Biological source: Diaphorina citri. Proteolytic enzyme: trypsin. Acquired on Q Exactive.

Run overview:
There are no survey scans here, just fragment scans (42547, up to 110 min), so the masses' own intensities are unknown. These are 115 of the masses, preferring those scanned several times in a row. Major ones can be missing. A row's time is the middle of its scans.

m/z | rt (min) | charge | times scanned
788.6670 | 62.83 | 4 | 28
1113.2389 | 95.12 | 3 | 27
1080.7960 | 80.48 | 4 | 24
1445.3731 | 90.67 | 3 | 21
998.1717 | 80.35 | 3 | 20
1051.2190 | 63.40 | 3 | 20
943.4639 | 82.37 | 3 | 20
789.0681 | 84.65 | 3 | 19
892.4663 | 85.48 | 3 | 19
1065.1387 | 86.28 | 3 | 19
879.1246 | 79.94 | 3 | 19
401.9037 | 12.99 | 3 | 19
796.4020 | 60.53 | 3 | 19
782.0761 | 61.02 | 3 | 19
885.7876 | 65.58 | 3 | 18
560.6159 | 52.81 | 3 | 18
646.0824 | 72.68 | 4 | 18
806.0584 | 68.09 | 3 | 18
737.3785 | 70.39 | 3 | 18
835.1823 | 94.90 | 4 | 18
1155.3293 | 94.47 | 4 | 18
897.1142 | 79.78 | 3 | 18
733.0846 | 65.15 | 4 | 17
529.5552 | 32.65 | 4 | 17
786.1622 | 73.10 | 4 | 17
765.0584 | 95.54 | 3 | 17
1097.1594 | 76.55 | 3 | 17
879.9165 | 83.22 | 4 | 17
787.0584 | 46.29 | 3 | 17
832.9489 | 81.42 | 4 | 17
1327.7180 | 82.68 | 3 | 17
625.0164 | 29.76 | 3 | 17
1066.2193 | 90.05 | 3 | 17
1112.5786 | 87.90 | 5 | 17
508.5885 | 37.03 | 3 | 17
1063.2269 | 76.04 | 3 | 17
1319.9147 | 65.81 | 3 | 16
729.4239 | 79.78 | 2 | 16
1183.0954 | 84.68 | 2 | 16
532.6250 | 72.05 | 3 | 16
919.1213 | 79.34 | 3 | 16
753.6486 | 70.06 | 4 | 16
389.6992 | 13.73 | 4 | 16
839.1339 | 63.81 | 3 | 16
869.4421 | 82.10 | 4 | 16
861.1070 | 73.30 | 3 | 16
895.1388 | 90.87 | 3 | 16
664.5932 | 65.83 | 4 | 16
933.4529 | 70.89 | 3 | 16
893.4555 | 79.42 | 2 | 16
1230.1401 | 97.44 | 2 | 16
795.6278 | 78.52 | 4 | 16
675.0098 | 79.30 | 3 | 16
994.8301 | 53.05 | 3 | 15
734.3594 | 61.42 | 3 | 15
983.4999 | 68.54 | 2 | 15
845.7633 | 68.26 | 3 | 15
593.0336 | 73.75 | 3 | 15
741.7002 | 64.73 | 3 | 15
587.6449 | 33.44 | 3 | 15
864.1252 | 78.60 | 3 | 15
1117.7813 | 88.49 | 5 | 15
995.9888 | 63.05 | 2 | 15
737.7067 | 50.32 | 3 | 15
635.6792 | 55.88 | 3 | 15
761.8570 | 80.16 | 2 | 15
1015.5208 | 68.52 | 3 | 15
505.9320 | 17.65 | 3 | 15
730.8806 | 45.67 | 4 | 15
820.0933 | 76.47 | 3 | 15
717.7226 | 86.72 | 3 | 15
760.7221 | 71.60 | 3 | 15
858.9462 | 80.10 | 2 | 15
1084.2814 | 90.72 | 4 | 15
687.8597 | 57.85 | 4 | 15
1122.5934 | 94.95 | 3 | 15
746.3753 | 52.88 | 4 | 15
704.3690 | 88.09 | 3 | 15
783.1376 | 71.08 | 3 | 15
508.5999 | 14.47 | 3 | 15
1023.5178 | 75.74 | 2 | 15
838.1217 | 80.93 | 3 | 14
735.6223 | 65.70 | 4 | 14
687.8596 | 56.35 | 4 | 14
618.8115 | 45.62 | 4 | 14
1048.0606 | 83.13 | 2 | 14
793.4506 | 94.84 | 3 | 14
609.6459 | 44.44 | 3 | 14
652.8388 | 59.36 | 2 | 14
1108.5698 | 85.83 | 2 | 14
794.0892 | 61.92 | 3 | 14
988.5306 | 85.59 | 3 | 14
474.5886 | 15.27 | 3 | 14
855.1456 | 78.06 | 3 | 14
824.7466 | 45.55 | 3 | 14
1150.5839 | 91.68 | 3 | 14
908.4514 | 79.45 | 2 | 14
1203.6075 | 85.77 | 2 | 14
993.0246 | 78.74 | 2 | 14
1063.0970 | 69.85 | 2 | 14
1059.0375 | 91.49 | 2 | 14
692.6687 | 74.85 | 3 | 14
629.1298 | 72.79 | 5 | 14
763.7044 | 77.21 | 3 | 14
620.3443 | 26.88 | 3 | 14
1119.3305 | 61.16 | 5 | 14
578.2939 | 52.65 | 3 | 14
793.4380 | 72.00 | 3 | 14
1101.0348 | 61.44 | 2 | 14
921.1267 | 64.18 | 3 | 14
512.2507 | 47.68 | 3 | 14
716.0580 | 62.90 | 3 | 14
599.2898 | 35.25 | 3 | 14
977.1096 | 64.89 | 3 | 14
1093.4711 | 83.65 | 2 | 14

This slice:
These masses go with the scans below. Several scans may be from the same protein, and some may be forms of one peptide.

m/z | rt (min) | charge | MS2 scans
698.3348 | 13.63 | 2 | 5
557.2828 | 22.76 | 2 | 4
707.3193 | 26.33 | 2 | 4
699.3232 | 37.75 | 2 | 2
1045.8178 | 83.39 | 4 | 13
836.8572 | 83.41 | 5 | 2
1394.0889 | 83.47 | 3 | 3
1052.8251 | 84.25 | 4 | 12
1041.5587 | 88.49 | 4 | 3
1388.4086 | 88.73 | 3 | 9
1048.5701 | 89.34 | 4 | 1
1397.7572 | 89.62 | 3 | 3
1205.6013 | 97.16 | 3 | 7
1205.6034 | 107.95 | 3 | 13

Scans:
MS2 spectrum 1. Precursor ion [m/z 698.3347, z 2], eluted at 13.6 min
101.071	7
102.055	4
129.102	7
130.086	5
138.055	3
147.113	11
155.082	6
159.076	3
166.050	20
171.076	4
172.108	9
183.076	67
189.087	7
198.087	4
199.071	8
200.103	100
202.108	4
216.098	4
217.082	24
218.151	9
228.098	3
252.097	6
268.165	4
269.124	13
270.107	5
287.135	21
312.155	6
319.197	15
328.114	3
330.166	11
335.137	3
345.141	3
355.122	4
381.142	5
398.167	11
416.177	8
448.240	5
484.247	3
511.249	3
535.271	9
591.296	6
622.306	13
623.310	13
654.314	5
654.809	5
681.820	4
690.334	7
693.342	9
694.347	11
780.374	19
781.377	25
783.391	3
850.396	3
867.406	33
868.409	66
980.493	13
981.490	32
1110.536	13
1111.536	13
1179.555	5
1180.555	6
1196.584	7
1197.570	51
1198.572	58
Hits:
  AQSELSSASSETAK [99%]
Protein: ATP synthase F(1) complex subunit delta, mitochondrial (LOC103511460, A0A1S3D4R1)
Fragment assignments:
mz,ion
147.113,y1
218.151,y2
319.197,y3
448.240,y4
535.271,y5
622.306,y6
693.342,y7
780.374,y8
867.406,y9
980.493,y10
200.103,b2
287.135,b3
416.177,b4
129.102,y1-H2O
130.086,y1-NH3
183.076,b2-NH3
269.124,b3-H2O
270.107,b3-NH3
398.167,b4-H2O
511.249,b5-H2O
172.108,a2
159.076,internal-SA
189.087,internal-SE-CO
198.087,internal-QS-H2O
199.071,internal-SE-H2O
216.098,internal-QS
217.082,internal-SE
312.155,internal-SEL-H2O
330.166,internal-SEL
345.141,internal-QSE
101.071,imm(Q)
102.055,imm(E)

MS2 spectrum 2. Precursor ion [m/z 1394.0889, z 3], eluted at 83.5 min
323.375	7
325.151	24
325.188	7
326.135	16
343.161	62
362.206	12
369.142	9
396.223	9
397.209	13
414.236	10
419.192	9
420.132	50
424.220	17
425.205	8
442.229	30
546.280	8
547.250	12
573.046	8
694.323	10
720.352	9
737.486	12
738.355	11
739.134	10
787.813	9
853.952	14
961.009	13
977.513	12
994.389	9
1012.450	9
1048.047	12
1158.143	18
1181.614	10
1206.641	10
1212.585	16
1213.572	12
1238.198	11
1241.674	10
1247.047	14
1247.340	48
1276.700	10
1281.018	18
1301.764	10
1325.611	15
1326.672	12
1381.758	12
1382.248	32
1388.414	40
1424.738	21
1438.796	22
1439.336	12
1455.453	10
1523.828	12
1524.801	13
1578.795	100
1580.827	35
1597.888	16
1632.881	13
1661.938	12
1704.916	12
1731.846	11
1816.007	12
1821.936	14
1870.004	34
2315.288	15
Hits:
  QVDVPSFSGAFGILPNHVPTLAILKPGVITVYETEGASQK [90%]
Protein: a variant or close relative of ATP synthase F(1) complex subunit delta, mitochondrial (LOC103511460, A0A1S3D4R1)
Fragment assignments:
mz,ion
362.206,y3
720.352,y7
425.205,y8^2
1012.450,y9
1212.585,y11
1424.738,y13
1578.795,y15
853.952,y16^2
2315.288,y22
1158.143,y22^2
1381.758,y26^2
1870.004,y36^2
343.161,b3
442.229,b4
325.151,b3-H2O
326.135,b3-NH3
424.220,b4-H2O
414.236,a4
1388.414,parent-NH3^3
325.188,internal-LPN
419.192,internal-PSFS
547.250,internal-PSFSGA
1382.248,y26^2 isotope

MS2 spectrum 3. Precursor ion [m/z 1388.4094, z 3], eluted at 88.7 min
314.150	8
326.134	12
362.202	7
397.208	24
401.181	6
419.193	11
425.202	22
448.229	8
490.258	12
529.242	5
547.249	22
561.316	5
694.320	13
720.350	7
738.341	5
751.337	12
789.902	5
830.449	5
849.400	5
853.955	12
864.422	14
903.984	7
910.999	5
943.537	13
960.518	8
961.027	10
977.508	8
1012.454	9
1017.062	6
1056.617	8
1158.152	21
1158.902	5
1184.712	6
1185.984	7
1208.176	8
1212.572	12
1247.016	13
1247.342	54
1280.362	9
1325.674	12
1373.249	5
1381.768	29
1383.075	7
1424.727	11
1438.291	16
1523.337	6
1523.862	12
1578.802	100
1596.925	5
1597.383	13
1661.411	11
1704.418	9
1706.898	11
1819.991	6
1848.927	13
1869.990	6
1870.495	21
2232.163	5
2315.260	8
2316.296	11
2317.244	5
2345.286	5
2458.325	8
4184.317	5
Compared with scan 2, the neutral mass is about 17.04 Da lighter. Shared peaks include scan 2's y11, y13, y15, y16^2, y22, y22^2, y26^2 and y36^2. Moved by the same mass: scan 2's b4 to 425.202.
Hits:
  [-17.0265]-QVDVPSFSGAFGILPNHVPTLAILKPGVITVYETEGASQK [90%]
Protein: a variant or close relative of ATP synthase F(1) complex subunit delta, mitochondrial (LOC103511460, A0A1S3D4R1)
Fragment assignments:
mz,ion
362.202,y3
490.258,y5
720.350,y7
849.400,y8
1012.454,y9
1212.572,y11
1325.674,y12
1424.727,y13
1578.802,y15
789.902,y15^2
1706.898,y16
853.955,y16^2
1819.991,y17
2315.260,y22
1158.152,y22^2
1381.768,y26^2
1438.291,y27^2
1523.337,y29^2
1704.418,y33^2
1869.990,y36^2
326.134,b3
425.202,b4
1848.927,b18
1373.249,y26-NH3^2
738.341,b7-H2O
397.208,a4
419.193,internal-PSFS
448.229,internal-PNHV
547.249,internal-PSFSGA
1870.495,y36^2 isotope

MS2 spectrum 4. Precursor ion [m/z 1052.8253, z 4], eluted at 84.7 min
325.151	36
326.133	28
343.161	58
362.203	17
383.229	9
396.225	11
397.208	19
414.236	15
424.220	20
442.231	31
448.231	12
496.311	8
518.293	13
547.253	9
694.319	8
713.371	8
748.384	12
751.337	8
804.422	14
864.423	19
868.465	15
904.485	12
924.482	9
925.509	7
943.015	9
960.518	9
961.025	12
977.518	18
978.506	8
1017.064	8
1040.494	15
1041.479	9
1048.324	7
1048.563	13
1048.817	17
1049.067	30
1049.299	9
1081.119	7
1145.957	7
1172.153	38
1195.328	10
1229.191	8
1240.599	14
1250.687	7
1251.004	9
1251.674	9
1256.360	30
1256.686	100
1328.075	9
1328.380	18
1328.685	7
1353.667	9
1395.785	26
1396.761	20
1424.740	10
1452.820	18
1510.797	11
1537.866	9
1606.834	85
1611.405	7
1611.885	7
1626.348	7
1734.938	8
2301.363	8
Hits:
  QVDVPSFSGAFGILPNHVPTLAILKPGVITVYETEGVSQK [90%]
Protein: ATP synthase F(1) complex subunit delta, mitochondrial (LOC103511460, A0A1S3D4R1)
Fragment assignments:
mz,ion
362.203,y3
518.293,y5
748.384,y7
1040.494,y9
1240.599,y11
1353.667,y12
1606.834,y15
1734.938,y16
1172.153,y22^2
1395.785,y26^2
1145.957,y33^3
1256.360,y36^3
343.161,b3
442.231,b4
325.151,b3-H2O
326.133,b3-NH3
424.220,b4-H2O
924.482,b18-H2O^2
414.236,a4
1048.324,parent-H2O^4
1048.563,parent-NH3^4
383.229,internal-PTLA
448.231,internal-PNHV
496.311,internal-PTLAI
547.253,internal-PSFSGA
1048.817,parent-NH3^4 isotope
1049.067,parent-NH3^4 2nd isotope
1256.686,y36^3 isotope

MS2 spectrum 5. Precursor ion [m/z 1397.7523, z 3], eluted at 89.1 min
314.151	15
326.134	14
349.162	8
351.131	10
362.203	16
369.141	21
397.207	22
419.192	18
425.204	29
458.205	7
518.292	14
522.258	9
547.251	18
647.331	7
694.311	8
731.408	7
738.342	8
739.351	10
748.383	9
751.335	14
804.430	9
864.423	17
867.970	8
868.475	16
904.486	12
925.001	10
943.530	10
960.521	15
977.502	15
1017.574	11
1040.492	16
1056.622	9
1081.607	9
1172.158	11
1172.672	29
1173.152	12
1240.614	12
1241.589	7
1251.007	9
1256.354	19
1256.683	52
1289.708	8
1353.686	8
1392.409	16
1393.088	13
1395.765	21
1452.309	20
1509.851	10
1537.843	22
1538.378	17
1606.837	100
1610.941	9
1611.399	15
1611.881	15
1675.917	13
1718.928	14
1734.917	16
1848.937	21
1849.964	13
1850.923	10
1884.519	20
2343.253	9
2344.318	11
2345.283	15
Compared with scan 4, this peptide measures about 17.04 Da lighter. Shared peaks include that scan's y7, y9, y11, y12, y15, y16, y22^2 and y26^2. Moved by the same mass: that scan's b4 to 425.204.
Hits:
  [-17.0265]-QVDVPSFSGAFGILPNHVPTLAILKPGVITVYETEGVSQK [90%]
Protein: ATP synthase F(1) complex subunit delta, mitochondrial (LOC103511460, A0A1S3D4R1)
Fragment assignments:
mz,ion
362.203,y3
518.292,y5
647.331,y6
748.383,y7
1040.492,y9
1240.614,y11
1353.686,y12
1606.837,y15
1734.917,y16
867.970,y16^2
1172.158,y22^2
1395.765,y26^2
1452.309,y27^2
326.134,b3
425.204,b4
522.258,b5
1848.937,b18
738.342,b7-H2O
397.207,a4
349.162,internal-PNH
419.192,internal-PSFS
547.251,internal-PSFSGA
868.475,y16^2 isotope

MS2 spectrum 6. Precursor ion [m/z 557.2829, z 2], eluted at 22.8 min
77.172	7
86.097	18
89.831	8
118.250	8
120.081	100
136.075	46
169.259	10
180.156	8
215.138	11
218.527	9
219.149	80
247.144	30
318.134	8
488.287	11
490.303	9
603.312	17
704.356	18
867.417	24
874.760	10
Hits:
  VFYTN[+0.9840]QNVK [85%]
  VFYTNQN[+0.9840]VK [10%]
Localization is not certain.
Protein: ATP synthase F(1) complex subunit delta, mitochondrial (LOC103511460, A0A1S3D4R1)
Fragment assignments, assuming the first:
mz,ion
488.287,y4
603.312,y5
704.356,y6
867.417,y7
247.144,b2
219.149,a2
120.081,imm(F)
136.075,imm(Y)

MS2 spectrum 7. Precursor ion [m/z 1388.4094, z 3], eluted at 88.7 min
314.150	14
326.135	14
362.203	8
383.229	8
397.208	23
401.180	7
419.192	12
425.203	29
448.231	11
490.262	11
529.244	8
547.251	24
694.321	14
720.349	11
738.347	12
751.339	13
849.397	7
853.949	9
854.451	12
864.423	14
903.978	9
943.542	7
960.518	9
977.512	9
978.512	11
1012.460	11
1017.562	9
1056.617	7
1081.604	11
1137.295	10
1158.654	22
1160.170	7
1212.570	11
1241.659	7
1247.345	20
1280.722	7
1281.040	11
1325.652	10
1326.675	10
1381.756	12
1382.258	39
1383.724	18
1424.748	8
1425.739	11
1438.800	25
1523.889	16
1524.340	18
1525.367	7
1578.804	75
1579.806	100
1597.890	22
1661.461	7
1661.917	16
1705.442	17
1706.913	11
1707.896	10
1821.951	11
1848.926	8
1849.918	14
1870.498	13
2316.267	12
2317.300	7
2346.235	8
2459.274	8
Same precursor as scan 3 and at about the same time. The peaks in common include scan 3's y9, y11, y12, y13, y15, y16, y16^2 and y26^2.
Hits:
  [-17.0265]-QVDVPSFSGAFGILPNHVPTLAILKPGVITVYETEGASQK [90%]
Protein: a variant or close relative of ATP synthase F(1) complex subunit delta, mitochondrial (LOC103511460, A0A1S3D4R1)
Fragment assignments:
mz,ion
362.203,y3
490.262,y5
720.349,y7
849.397,y8
1012.460,y9
1212.570,y11
1325.652,y12
1424.748,y13
1578.804,y15
1706.913,y16
853.949,y16^2
1381.756,y26^2
326.135,b3
425.203,b4
1848.926,b18
738.347,b7-H2O
397.208,a4
383.229,internal-PTLA
419.192,internal-PSFS
448.231,internal-PNHV
547.251,internal-PSFSGA
854.451,y16^2 isotope
1579.806,y15 isotope
1849.918,b18 isotope

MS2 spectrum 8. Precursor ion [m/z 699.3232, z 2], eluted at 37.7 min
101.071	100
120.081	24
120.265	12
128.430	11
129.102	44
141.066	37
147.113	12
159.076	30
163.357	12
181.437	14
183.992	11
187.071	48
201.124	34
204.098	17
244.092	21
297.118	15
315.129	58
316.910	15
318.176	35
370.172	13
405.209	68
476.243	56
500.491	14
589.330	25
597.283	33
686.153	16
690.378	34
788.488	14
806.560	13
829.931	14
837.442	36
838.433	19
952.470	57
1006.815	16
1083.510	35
Hits:
  ADQMDFTLASGNK [99%]
Protein: ATP synthase F(1) complex subunit delta, mitochondrial (LOC103511460, A0A1S3D4R1)
Fragment assignments:
mz,ion
147.113,y1
318.176,y3
405.209,y4
476.243,y5
589.330,y6
690.378,y7
837.442,y8
952.470,y9
1083.510,y10
187.071,b2
315.129,b3
129.102,y1-H2O
597.283,y11-H2O^2
297.118,b3-H2O
159.076,a2
244.092,internal-DQ
101.071,imm(Q)
120.081,imm(F)

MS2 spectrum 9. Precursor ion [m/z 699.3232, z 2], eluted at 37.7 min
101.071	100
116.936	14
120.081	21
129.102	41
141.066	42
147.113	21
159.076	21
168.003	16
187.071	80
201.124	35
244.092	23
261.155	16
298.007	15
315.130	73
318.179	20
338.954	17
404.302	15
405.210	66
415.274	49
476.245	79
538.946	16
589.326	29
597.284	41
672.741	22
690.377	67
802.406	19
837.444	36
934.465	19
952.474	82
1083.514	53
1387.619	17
The same precursor as scan 8 and at about the same time. The peaks in common include that scan's y3, y4, y5, y6, y7, y8, y9 and y10.
Hits:
  ADQMDFTLASGNK [99%]
Protein: ATP synthase F(1) complex subunit delta, mitochondrial (LOC103511460, A0A1S3D4R1)
Fragment assignments:
mz,ion
147.113,y1
261.155,y2
318.179,y3
405.210,y4
476.245,y5
589.326,y6
690.377,y7
837.444,y8
952.474,y9
1083.514,y10
187.071,b2
315.130,b3
129.102,y1-H2O
934.465,y9-H2O
597.284,y11-H2O^2
159.076,a2
244.092,internal-DQ
101.071,imm(Q)
120.081,imm(F)

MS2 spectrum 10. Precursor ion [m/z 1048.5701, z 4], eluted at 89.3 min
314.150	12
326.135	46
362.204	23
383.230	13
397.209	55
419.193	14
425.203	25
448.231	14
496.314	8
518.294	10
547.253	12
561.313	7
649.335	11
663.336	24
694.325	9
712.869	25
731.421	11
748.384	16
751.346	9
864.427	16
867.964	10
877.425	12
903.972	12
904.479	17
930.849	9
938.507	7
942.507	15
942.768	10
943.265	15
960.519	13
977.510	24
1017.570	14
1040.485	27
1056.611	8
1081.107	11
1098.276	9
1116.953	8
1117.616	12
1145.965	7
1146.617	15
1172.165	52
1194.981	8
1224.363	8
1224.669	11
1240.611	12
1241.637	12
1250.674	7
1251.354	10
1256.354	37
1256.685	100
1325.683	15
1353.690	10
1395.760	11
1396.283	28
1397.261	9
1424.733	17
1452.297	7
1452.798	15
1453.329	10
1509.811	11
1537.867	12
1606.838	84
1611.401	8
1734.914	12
The same neutral mass as scan 5, at another charge and at about the same time. Shared peaks include scan 5's y11, y12, y15, y16, y16^2, y22^2, y26^2 and y27^2.
Hits:
  [-17.0265]-QVDVPSFSGAFGILPNHVPTLAILKPGVITVYETEGVSQK [90%]
Protein: ATP synthase F(1) complex subunit delta, mitochondrial (LOC103511460, A0A1S3D4R1)
Fragment assignments:
mz,ion
362.204,y3
518.294,y5
748.384,y7
877.425,y8
1040.485,y9
1240.611,y11
1353.690,y12
1606.838,y15
1734.914,y16
867.964,y16^2
1172.165,y22^2
1395.760,y26^2
930.849,y26^3
1452.297,y27^2
1116.953,y32^3
1145.965,y33^3
1194.981,y34^3
1256.354,y36^3
326.135,b3
425.203,b4
397.209,a4
383.230,internal-PTLA
419.193,internal-PSFS
448.231,internal-PNHV
496.314,internal-PTLAI
547.253,internal-PSFSGA
1256.685,y36^3 isotope
1452.798,y27^2 isotope

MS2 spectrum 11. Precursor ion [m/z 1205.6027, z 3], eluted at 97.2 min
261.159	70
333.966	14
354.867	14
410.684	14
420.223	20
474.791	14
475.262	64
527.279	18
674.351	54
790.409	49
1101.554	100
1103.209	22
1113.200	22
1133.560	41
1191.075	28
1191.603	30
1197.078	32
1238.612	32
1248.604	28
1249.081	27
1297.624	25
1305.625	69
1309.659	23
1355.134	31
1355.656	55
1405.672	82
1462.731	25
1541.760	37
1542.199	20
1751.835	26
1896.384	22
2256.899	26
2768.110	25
Hits:
  IFVSSGTITVNDDSSVQIIAEEAHPVDSLDASAAR [90%]
Protein: ATP synthase F(1) complex subunit delta, mitochondrial (LOC103511460, A0A1S3D4R1)
Fragment assignments:
mz,ion
475.262,y5
790.409,y8
1101.554,y11
1238.612,y12
1309.659,y13
1751.835,y17
1133.560,y22^2
1191.075,y23^2
1248.604,y24^2
1305.625,y25^2
1355.134,y26^2
1405.672,y27^2
261.159,b2
1355.656,b26^2
674.351,b7-H2O
1297.624,b25-NH3^2

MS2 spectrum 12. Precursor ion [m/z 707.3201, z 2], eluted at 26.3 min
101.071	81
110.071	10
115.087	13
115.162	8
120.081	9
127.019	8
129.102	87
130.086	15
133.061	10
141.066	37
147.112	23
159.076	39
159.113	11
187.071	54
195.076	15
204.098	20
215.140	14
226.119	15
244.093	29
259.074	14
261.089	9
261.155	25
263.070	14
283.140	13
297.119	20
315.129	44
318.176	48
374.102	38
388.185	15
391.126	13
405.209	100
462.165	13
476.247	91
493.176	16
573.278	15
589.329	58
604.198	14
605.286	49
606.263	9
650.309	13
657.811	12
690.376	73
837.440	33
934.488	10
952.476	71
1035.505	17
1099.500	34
Compared with scan 8, this peptide measures about 15.99 Da heavier. The peaks in common include scan 8's y1, y3, y4, y5, y6, y7, y8 and y9. Moved by the same mass: that scan's y10 to 1099.500.
Hits:
  ADQM[+15.9949]DFTLASGNK [99%]
Protein: ATP synthase F(1) complex subunit delta, mitochondrial (LOC103511460, A0A1S3D4R1)
Fragment assignments:
mz,ion
147.112,y1
261.155,y2
318.176,y3
405.209,y4
476.247,y5
589.329,y6
690.376,y7
837.440,y8
952.476,y9
1099.500,y10
187.071,b2
315.129,b3
462.165,b4
129.102,y1-H2O
130.086,y1-NH3
388.185,y4-NH3
1035.505,y10-CH4SO
605.286,y11-H2O^2
297.119,b3-H2O
159.076,a2
215.140,internal-TL
244.093,internal-DQ
263.070,internal-M[+15.9949]D
391.126,internal-DQM[+15.9949]
101.071,imm(Q)
120.081,imm(F)

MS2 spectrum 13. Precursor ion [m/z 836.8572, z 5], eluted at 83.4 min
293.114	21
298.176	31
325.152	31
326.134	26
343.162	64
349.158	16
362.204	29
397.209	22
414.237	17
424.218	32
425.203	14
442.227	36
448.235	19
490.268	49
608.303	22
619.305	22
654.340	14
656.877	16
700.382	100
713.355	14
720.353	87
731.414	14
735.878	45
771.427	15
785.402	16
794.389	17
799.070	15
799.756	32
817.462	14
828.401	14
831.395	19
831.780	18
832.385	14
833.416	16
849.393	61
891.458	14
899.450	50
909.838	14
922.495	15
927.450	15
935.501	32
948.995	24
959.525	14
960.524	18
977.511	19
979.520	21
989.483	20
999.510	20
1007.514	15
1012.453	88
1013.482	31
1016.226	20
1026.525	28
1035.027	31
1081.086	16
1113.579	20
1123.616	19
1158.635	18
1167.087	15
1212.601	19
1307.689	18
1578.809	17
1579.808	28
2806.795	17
Same neutral mass as scan 2, at another charge and at about the same time. Shared peaks include that scan's b3, b4, y3, y7, y8^2, y9 and y15.
Hits:
  QVDVPSFSGAFGILPNHVPTLAILKPGVITVYETEGASQK [60%]
Protein: a variant or close relative of ATP synthase F(1) complex subunit delta, mitochondrial (LOC103511460, A0A1S3D4R1), if the peptide is right
Fragment assignments:
mz,ion
362.204,y3
490.268,y5
619.305,y6
720.353,y7
849.393,y8
425.203,y8^2
1012.453,y9
1578.809,y15
343.162,b3
442.227,b4
831.395,y8-H2O
832.385,y8-NH3
654.340,y12-H2O^2
325.152,b3-H2O
326.134,b3-NH3
424.218,b4-H2O
608.303,b6-H2O
414.237,a4
298.176,internal-VPT
1579.808,y15 isotope

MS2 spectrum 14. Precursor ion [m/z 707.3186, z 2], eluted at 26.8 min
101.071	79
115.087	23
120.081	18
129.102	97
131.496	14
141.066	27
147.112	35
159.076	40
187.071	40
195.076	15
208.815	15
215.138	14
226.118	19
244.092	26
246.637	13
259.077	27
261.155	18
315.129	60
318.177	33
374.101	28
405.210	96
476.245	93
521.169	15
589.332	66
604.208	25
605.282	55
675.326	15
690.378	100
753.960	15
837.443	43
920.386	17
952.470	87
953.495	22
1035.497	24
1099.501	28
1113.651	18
Same precursor as scan 12 and at about the same time. Shared peaks include that scan's y3, y4, y5, y6, y7, y8, y9 and y10.
Hits:
  ADQM[+15.9949]DFTLASGNK [99%]
Protein: ATP synthase F(1) complex subunit delta, mitochondrial (LOC103511460, A0A1S3D4R1)
Fragment assignments:
mz,ion
147.112,y1
261.155,y2
318.177,y3
405.210,y4
476.245,y5
589.332,y6
690.378,y7
837.443,y8
952.470,y9
1099.501,y10
187.071,b2
315.129,b3
129.102,y1-H2O
605.282,y11-H2O^2
920.386,b8-H2O
159.076,a2
215.138,internal-TL
244.092,internal-DQ
101.071,imm(Q)
120.081,imm(F)

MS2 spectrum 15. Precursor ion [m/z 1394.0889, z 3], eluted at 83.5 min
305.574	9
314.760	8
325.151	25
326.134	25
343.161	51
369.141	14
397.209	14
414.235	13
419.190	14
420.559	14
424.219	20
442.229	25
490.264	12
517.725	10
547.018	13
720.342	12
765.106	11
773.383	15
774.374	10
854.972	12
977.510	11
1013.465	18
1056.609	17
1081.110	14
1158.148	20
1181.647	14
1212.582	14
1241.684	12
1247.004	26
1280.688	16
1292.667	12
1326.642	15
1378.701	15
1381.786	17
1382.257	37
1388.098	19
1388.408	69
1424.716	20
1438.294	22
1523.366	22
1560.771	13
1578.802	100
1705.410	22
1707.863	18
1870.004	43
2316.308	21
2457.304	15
The same precursor as scan 2 and at about the same time. Recurring here: that scan's b4, y7, y11, y13, y15, y22^2, y26^2 and y36^2.
Hits:
  QVDVPSFSGAFGILPNHVPTLAILKPGVITVYETEGASQK [90%]
Protein: a variant or close relative of ATP synthase F(1) complex subunit delta, mitochondrial (LOC103511460, A0A1S3D4R1)
Fragment assignments:
mz,ion
490.264,y5
720.342,y7
1212.582,y11
1424.716,y13
1578.802,y15
1158.148,y22^2
1381.786,y26^2
1438.294,y27^2
1523.366,y29^2
1870.004,y36^2
343.161,b3
442.229,b4
773.383,b7
1560.771,y15-H2O
325.151,b3-H2O
326.134,b3-NH3
424.219,b4-H2O
2457.304,b24-NH3
414.235,a4
1388.098,parent-H2O^3
1388.408,parent-NH3^3
419.190,internal-PSFS

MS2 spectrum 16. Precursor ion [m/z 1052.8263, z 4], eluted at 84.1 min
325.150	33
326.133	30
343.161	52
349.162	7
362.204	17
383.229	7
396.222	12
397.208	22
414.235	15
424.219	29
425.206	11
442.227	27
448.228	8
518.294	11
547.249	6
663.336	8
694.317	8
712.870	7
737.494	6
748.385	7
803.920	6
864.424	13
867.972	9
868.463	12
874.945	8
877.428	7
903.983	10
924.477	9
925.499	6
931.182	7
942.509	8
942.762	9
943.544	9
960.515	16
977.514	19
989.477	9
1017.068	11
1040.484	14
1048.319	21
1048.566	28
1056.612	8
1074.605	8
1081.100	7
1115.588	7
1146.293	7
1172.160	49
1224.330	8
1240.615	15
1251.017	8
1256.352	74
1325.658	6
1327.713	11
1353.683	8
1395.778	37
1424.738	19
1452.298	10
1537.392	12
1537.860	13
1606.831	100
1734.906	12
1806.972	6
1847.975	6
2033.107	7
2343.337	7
The same precursor as scan 4. Shared peaks include that scan's y9, y11, y12, y15, y16, y22^2, y26^2 and y36^3.
Hits:
  QVDVPSFSGAFGILPNHVPTLAILKPGVITVYETEGVSQK [90%]
Protein: ATP synthase F(1) complex subunit delta, mitochondrial (LOC103511460, A0A1S3D4R1)
Fragment assignments:
mz,ion
362.204,y3
518.294,y5
748.385,y7
877.428,y8
1040.484,y9
1240.615,y11
1353.683,y12
1606.831,y15
803.920,y15^2
1734.906,y16
867.972,y16^2
1847.975,y17
2343.337,y22
1172.160,y22^2
1395.778,y26^2
1452.298,y27^2
1537.392,y29^2
1256.352,y36^3
1327.713,y38^3
343.161,b3
442.227,b4
325.150,b3-H2O
326.133,b3-NH3
424.219,b4-H2O
425.206,b4-NH3
874.945,b17-H2O^2
924.477,b18-H2O^2
1115.588,b22-H2O^2
414.235,a4
1048.319,parent-H2O^4
1048.566,parent-NH3^4
349.162,internal-PNH
383.229,internal-PTLA
448.228,internal-PNHV
547.249,internal-PSFSGA

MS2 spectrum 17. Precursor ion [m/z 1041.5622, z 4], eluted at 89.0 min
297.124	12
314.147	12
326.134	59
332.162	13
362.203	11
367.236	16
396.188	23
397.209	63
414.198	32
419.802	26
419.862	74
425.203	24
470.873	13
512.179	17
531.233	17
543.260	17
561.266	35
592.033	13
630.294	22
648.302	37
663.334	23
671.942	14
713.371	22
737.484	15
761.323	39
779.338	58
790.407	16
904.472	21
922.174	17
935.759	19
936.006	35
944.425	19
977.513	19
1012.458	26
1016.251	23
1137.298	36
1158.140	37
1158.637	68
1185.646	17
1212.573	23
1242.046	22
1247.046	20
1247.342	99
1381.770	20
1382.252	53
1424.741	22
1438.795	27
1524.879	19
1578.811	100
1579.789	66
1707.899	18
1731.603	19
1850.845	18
Same neutral mass as scan 3, in a different charge state and at about the same time. Shared peaks include scan 3's b3, b4, y3, y9, y11, y15, y22^2 and y26^2.
Hits:
  [-17.0265]-QVDVPSFSGAFGILPNHVPTLAILKPGVITVYETEGASQK [90%]
Protein: a variant or close relative of ATP synthase F(1) complex subunit delta, mitochondrial (LOC103511460, A0A1S3D4R1)
Fragment assignments:
mz,ion
362.203,y3
1012.458,y9
1212.573,y11
663.334,y12^2
1578.811,y15
1158.140,y22^2
1381.770,y26^2
1185.646,y34^3
326.134,b3
425.203,b4
397.209,a4
332.162,internal-PSF
367.236,internal-PGVI
1158.637,y22^2 isotope

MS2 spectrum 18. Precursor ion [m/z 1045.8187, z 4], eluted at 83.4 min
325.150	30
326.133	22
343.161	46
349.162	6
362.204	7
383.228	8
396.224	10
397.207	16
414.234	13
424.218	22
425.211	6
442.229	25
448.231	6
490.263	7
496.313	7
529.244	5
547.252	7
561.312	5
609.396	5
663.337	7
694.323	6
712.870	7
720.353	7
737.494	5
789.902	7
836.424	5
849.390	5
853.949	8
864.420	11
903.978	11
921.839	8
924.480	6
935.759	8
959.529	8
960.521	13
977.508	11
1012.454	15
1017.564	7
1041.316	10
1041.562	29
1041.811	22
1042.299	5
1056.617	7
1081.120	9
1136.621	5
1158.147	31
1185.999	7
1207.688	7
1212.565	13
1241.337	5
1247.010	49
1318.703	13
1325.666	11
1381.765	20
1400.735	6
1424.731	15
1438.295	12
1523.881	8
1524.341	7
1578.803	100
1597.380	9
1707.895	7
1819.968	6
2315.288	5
The same neutral mass as scan 2, in a different charge state and at about the same time. The peaks in common include scan 2's y9, y11, y13, y15, y16^2, y22, y22^2 and y26^2.
Hits:
  QVDVPSFSGAFGILPNHVPTLAILKPGVITVYETEGASQK [90%]
Protein: a variant or close relative of ATP synthase F(1) complex subunit delta, mitochondrial (LOC103511460, A0A1S3D4R1)
Fragment assignments:
mz,ion
362.204,y3
490.263,y5
720.353,y7
849.390,y8
1012.454,y9
1212.565,y11
1325.666,y12
663.337,y12^2
1424.731,y13
712.870,y13^2
1578.803,y15
789.902,y15^2
853.949,y16^2
1819.968,y17
2315.288,y22
1158.147,y22^2
1207.688,y23^2
1381.765,y26^2
1438.295,y27^2
1136.621,y33^3
1247.010,y36^3
343.161,b3
442.229,b4
547.252,y10-H2O^2
325.150,b3-H2O
326.133,b3-NH3
424.218,b4-H2O
425.211,b4-NH3
1400.735,b14-H2O
924.480,b18-H2O^2
414.234,a4
1041.316,parent-H2O^4
1041.562,parent-NH3^4
349.162,internal-PNH
383.228,internal-PTLA
448.231,internal-PNHV
496.313,internal-PTLAI
609.396,internal-PTLAIL
1041.811,parent-NH3^4 isotope

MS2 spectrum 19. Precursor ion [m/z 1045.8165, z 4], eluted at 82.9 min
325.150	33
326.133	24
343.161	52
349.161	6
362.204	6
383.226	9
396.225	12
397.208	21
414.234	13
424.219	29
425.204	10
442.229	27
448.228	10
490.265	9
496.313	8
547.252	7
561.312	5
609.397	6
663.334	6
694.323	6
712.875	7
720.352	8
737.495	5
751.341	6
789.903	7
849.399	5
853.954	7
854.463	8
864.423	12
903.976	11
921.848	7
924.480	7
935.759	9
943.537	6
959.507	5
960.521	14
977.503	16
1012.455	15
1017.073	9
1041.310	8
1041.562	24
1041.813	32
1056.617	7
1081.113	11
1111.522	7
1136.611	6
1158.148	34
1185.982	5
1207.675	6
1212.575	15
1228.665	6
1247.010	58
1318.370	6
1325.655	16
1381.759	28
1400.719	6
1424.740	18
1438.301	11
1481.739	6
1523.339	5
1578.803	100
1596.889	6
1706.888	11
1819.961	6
The same neutral mass as scan 2, in a different charge state. Shared peaks include scan 2's y8^2, y9, y11, y13, y15, y16^2, y22^2 and y26^2.
Hits:
  QVDVPSFSGAFGILPNHVPTLAILKPGVITVYETEGASQK [99%]
Protein: a variant or close relative of ATP synthase F(1) complex subunit delta, mitochondrial (LOC103511460, A0A1S3D4R1)
Fragment assignments:
mz,ion
362.204,y3
490.265,y5
720.352,y7
849.399,y8
425.204,y8^2
1012.455,y9
1111.522,y10
1212.575,y11
1325.655,y12
663.334,y12^2
1424.740,y13
712.875,y13^2
1481.739,y14
1578.803,y15
789.903,y15^2
1706.888,y16
853.954,y16^2
1819.961,y17
1158.148,y22^2
1207.675,y23^2
1381.759,y26^2
1438.301,y27^2
1523.339,y29^2
1596.889,y30^2
1136.611,y33^3
1247.010,y36^3
1318.370,y38^3
343.161,b3
442.229,b4
547.252,y10-H2O^2
325.150,b3-H2O
326.133,b3-NH3
424.219,b4-H2O
1400.719,b14-H2O
924.480,b18-H2O^2
1228.665,b24-H2O^2
414.234,a4
1041.310,parent-H2O^4
1041.562,parent-NH3^4
349.161,internal-PNH
383.226,internal-PTLA
448.228,internal-PNHV
496.313,internal-PTLAI
609.397,internal-PTLAIL
854.463,y16^2 isotope
1041.813,parent-NH3^4 isotope

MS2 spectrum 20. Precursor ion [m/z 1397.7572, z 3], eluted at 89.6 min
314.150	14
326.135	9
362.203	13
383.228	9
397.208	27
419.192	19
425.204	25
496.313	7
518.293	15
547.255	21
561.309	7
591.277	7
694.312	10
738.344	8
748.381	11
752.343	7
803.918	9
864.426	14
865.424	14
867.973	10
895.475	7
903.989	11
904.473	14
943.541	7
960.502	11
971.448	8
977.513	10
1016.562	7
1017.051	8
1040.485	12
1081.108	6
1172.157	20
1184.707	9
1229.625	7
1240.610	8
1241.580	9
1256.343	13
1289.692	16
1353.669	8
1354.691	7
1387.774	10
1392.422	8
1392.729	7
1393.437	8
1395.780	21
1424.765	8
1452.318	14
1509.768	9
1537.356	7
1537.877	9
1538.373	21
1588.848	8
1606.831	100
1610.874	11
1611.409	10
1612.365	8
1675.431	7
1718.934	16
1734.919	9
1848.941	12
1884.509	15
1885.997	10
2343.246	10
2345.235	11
Same neutral mass as scan 10, at another charge and at about the same time. The peaks in common include that scan's y11, y12, y15, y16, y16^2, y22^2, y26^2 and y27^2.
Hits:
  [-17.0265]-QVDVPSFSGAFGILPNHVPTLAILKPGVITVYETEGVSQK [90%]
Protein: ATP synthase F(1) complex subunit delta, mitochondrial (LOC103511460, A0A1S3D4R1)
Fragment assignments:
mz,ion
362.203,y3
518.293,y5
748.381,y7
1040.485,y9
1240.610,y11
1353.669,y12
1509.768,y14
1606.831,y15
803.918,y15^2
1734.919,y16
867.973,y16^2
1016.562,y19^2
1172.157,y22^2
1395.780,y26^2
1452.318,y27^2
1537.356,y29^2
1610.874,y30^2
326.135,b3
425.204,b4
971.448,b10
1848.941,b18
1588.848,y15-H2O
591.277,b6-H2O
738.344,b7-H2O
397.208,a4
383.228,internal-PTLA
419.192,internal-PSFS
496.313,internal-PTLAI

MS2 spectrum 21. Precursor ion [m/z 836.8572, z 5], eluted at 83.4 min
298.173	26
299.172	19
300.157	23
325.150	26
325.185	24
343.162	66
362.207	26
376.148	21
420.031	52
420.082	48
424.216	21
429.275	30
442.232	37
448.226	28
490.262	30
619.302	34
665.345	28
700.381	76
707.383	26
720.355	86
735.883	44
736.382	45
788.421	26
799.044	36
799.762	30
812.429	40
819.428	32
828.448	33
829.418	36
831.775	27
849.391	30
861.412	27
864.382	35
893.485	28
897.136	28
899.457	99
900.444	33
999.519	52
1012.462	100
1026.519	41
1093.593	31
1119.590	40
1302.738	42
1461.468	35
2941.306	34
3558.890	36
Same neutral mass as scan 18, at another charge and at about the same time. The peaks in common include scan 18's b3, b4, y3, y5, y7, y8 and y9.
Hits:
  QVDVPSFSGAFGILPNHVPTLAILKPGVITVYETEGASQK [60%]
Protein: a variant or close relative of ATP synthase F(1) complex subunit delta, mitochondrial (LOC103511460, A0A1S3D4R1), if the peptide is right
Fragment assignments:
mz,ion
362.207,y3
490.262,y5
619.302,y6
720.355,y7
849.391,y8
1012.462,y9
343.162,b3
442.232,b4
325.150,b3-H2O
424.216,b4-H2O
325.185,internal-LPN

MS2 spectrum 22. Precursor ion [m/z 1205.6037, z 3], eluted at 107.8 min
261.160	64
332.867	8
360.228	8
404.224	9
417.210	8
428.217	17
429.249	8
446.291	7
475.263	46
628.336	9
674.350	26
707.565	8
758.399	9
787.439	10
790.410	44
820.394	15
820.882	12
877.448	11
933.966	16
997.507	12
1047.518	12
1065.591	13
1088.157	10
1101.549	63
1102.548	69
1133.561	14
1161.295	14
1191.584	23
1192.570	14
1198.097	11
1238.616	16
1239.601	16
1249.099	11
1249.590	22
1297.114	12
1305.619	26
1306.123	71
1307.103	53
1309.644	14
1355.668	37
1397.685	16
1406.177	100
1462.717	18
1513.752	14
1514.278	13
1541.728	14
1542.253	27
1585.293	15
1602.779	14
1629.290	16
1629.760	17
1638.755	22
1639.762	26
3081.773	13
The same precursor as scan 11, but 11 min later. Shared peaks include that scan's b26^2, y5, y8, y11, y12, y13, y22^2 and y25^2.
Hits:
  IFVSSGTITVNDDSSVQIIAEEAHPVDSLDASAAR [90%]
Protein: ATP synthase F(1) complex subunit delta, mitochondrial (LOC103511460, A0A1S3D4R1)
Fragment assignments:
mz,ion
404.224,y4
475.263,y5
790.410,y8
1101.549,y11
1238.616,y12
1309.644,y13
1638.755,y16
1133.561,y22^2
1305.619,y25^2
261.160,b2
360.228,b3
1306.123,b25^2
1355.668,b26^2
1239.601,y24-H2O^2
1297.114,y25-NH3^2
429.249,b4-H2O
674.350,b7-H2O
787.439,b8-H2O
1249.099,b24-NH3^2
1102.548,y11 isotope
1639.762,y16 isotope

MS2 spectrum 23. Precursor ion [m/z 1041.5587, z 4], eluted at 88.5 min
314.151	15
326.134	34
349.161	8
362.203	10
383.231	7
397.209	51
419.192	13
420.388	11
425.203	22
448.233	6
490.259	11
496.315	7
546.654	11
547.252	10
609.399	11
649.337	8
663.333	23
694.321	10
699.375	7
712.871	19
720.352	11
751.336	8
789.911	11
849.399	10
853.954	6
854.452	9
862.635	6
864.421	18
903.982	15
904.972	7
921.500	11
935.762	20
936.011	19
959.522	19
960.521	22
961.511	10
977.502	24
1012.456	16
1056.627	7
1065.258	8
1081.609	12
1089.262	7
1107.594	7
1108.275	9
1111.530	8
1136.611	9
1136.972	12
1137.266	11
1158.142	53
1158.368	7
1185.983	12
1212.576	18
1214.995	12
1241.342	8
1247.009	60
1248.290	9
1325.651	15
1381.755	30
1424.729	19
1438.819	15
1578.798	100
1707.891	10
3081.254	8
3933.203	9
The same neutral mass as scan 3, at another charge and at about the same time. Shared peaks include that scan's y11, y12, y13, y15, y15^2, y16^2, y22^2 and y26^2.
Hits:
  [-17.0265]-QVDVPSFSGAFGILPNHVPTLAILKPGVITVYETEGASQK [90%]
Protein: a variant or close relative of ATP synthase F(1) complex subunit delta, mitochondrial (LOC103511460, A0A1S3D4R1)
Fragment assignments:
mz,ion
362.203,y3
490.259,y5
720.352,y7
849.399,y8
1012.456,y9
1111.530,y10
1212.576,y11
1325.651,y12
663.333,y12^2
1424.729,y13
712.871,y13^2
1578.798,y15
789.911,y15^2
853.954,y16^2
1158.142,y22^2
1381.755,y26^2
921.500,y26^3
1107.594,y32^3
1136.611,y33^3
1247.009,y36^3
326.134,b3
425.203,b4
547.252,y10-H2O^2
397.209,a4
349.161,internal-PNH
383.231,internal-PTLA
419.192,internal-PSFS
448.233,internal-PNHV
496.315,internal-PTLAI
609.399,internal-PTLAIL
854.452,y16^2 isotope

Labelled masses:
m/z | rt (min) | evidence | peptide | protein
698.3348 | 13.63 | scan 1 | AQSELSSASSETAK | ATP synthase F(1) complex subunit delta, mitochondrial (A0A1S3D4R1)
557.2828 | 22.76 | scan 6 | VFYTN[+0.9840]QNVK (site uncertain) | ATP synthase F(1) complex subunit delta, mitochondrial (A0A1S3D4R1)
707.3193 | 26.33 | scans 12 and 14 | ADQM[+15.9949]DFTLASGNK | ATP synthase F(1) complex subunit delta, mitochondrial (A0A1S3D4R1)
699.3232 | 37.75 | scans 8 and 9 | ADQMDFTLASGNK | ATP synthase F(1) complex subunit delta, mitochondrial (A0A1S3D4R1)
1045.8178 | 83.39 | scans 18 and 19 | QVDVPSFSGAFGILPNHVPTLAILKPGVITVYETEGASQK | a variant or close relative of ATP synthase F(1) complex subunit delta, mitochondrial (A0A1S3D4R1)
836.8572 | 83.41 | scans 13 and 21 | QVDVPSFSGAFGILPNHVPTLAILKPGVITVYETEGASQK (uncertain) | a variant or close relative of ATP synthase F(1) complex subunit delta, mitochondrial (A0A1S3D4R1), if the peptide is right
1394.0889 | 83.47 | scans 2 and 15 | QVDVPSFSGAFGILPNHVPTLAILKPGVITVYETEGASQK | a variant or close relative of ATP synthase F(1) complex subunit delta, mitochondrial (A0A1S3D4R1)
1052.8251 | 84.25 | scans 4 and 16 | QVDVPSFSGAFGILPNHVPTLAILKPGVITVYETEGVSQK | ATP synthase F(1) complex subunit delta, mitochondrial (A0A1S3D4R1)
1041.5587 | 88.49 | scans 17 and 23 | [-17.0265]-QVDVPSFSGAFGILPNHVPTLAILKPGVITVYETEGASQK | a variant or close relative of ATP synthase F(1) complex subunit delta, mitochondrial (A0A1S3D4R1)
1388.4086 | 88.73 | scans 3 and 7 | [-17.0265]-QVDVPSFSGAFGILPNHVPTLAILKPGVITVYETEGASQK | a variant or close relative of ATP synthase F(1) complex subunit delta, mitochondrial (A0A1S3D4R1)
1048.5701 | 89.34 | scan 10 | [-17.0265]-QVDVPSFSGAFGILPNHVPTLAILKPGVITVYETEGVSQK | ATP synthase F(1) complex subunit delta, mitochondrial (A0A1S3D4R1)
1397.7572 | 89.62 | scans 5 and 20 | [-17.0265]-QVDVPSFSGAFGILPNHVPTLAILKPGVITVYETEGVSQK | ATP synthase F(1) complex subunit delta, mitochondrial (A0A1S3D4R1)
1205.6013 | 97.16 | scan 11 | IFVSSGTITVNDDSSVQIIAEEAHPVDSLDASAAR | ATP synthase F(1) complex subunit delta, mitochondrial (A0A1S3D4R1)
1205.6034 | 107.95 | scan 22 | IFVSSGTITVNDDSSVQIIAEEAHPVDSLDASAAR | ATP synthase F(1) complex subunit delta, mitochondrial (A0A1S3D4R1)

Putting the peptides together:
- Scans 1, 2, 3, 4, 5, 6, 7, 8, 9, 10, 11, 12, 14, 15, 16, 17, 18, 19, 20, 22 and 23: 6 peptides of ATP synthase F(1) complex subunit delta, mitochondrial (LOC103511460, A0A1S3D4R1) or of its close relatives. Scans 13 and 21 may belong here too.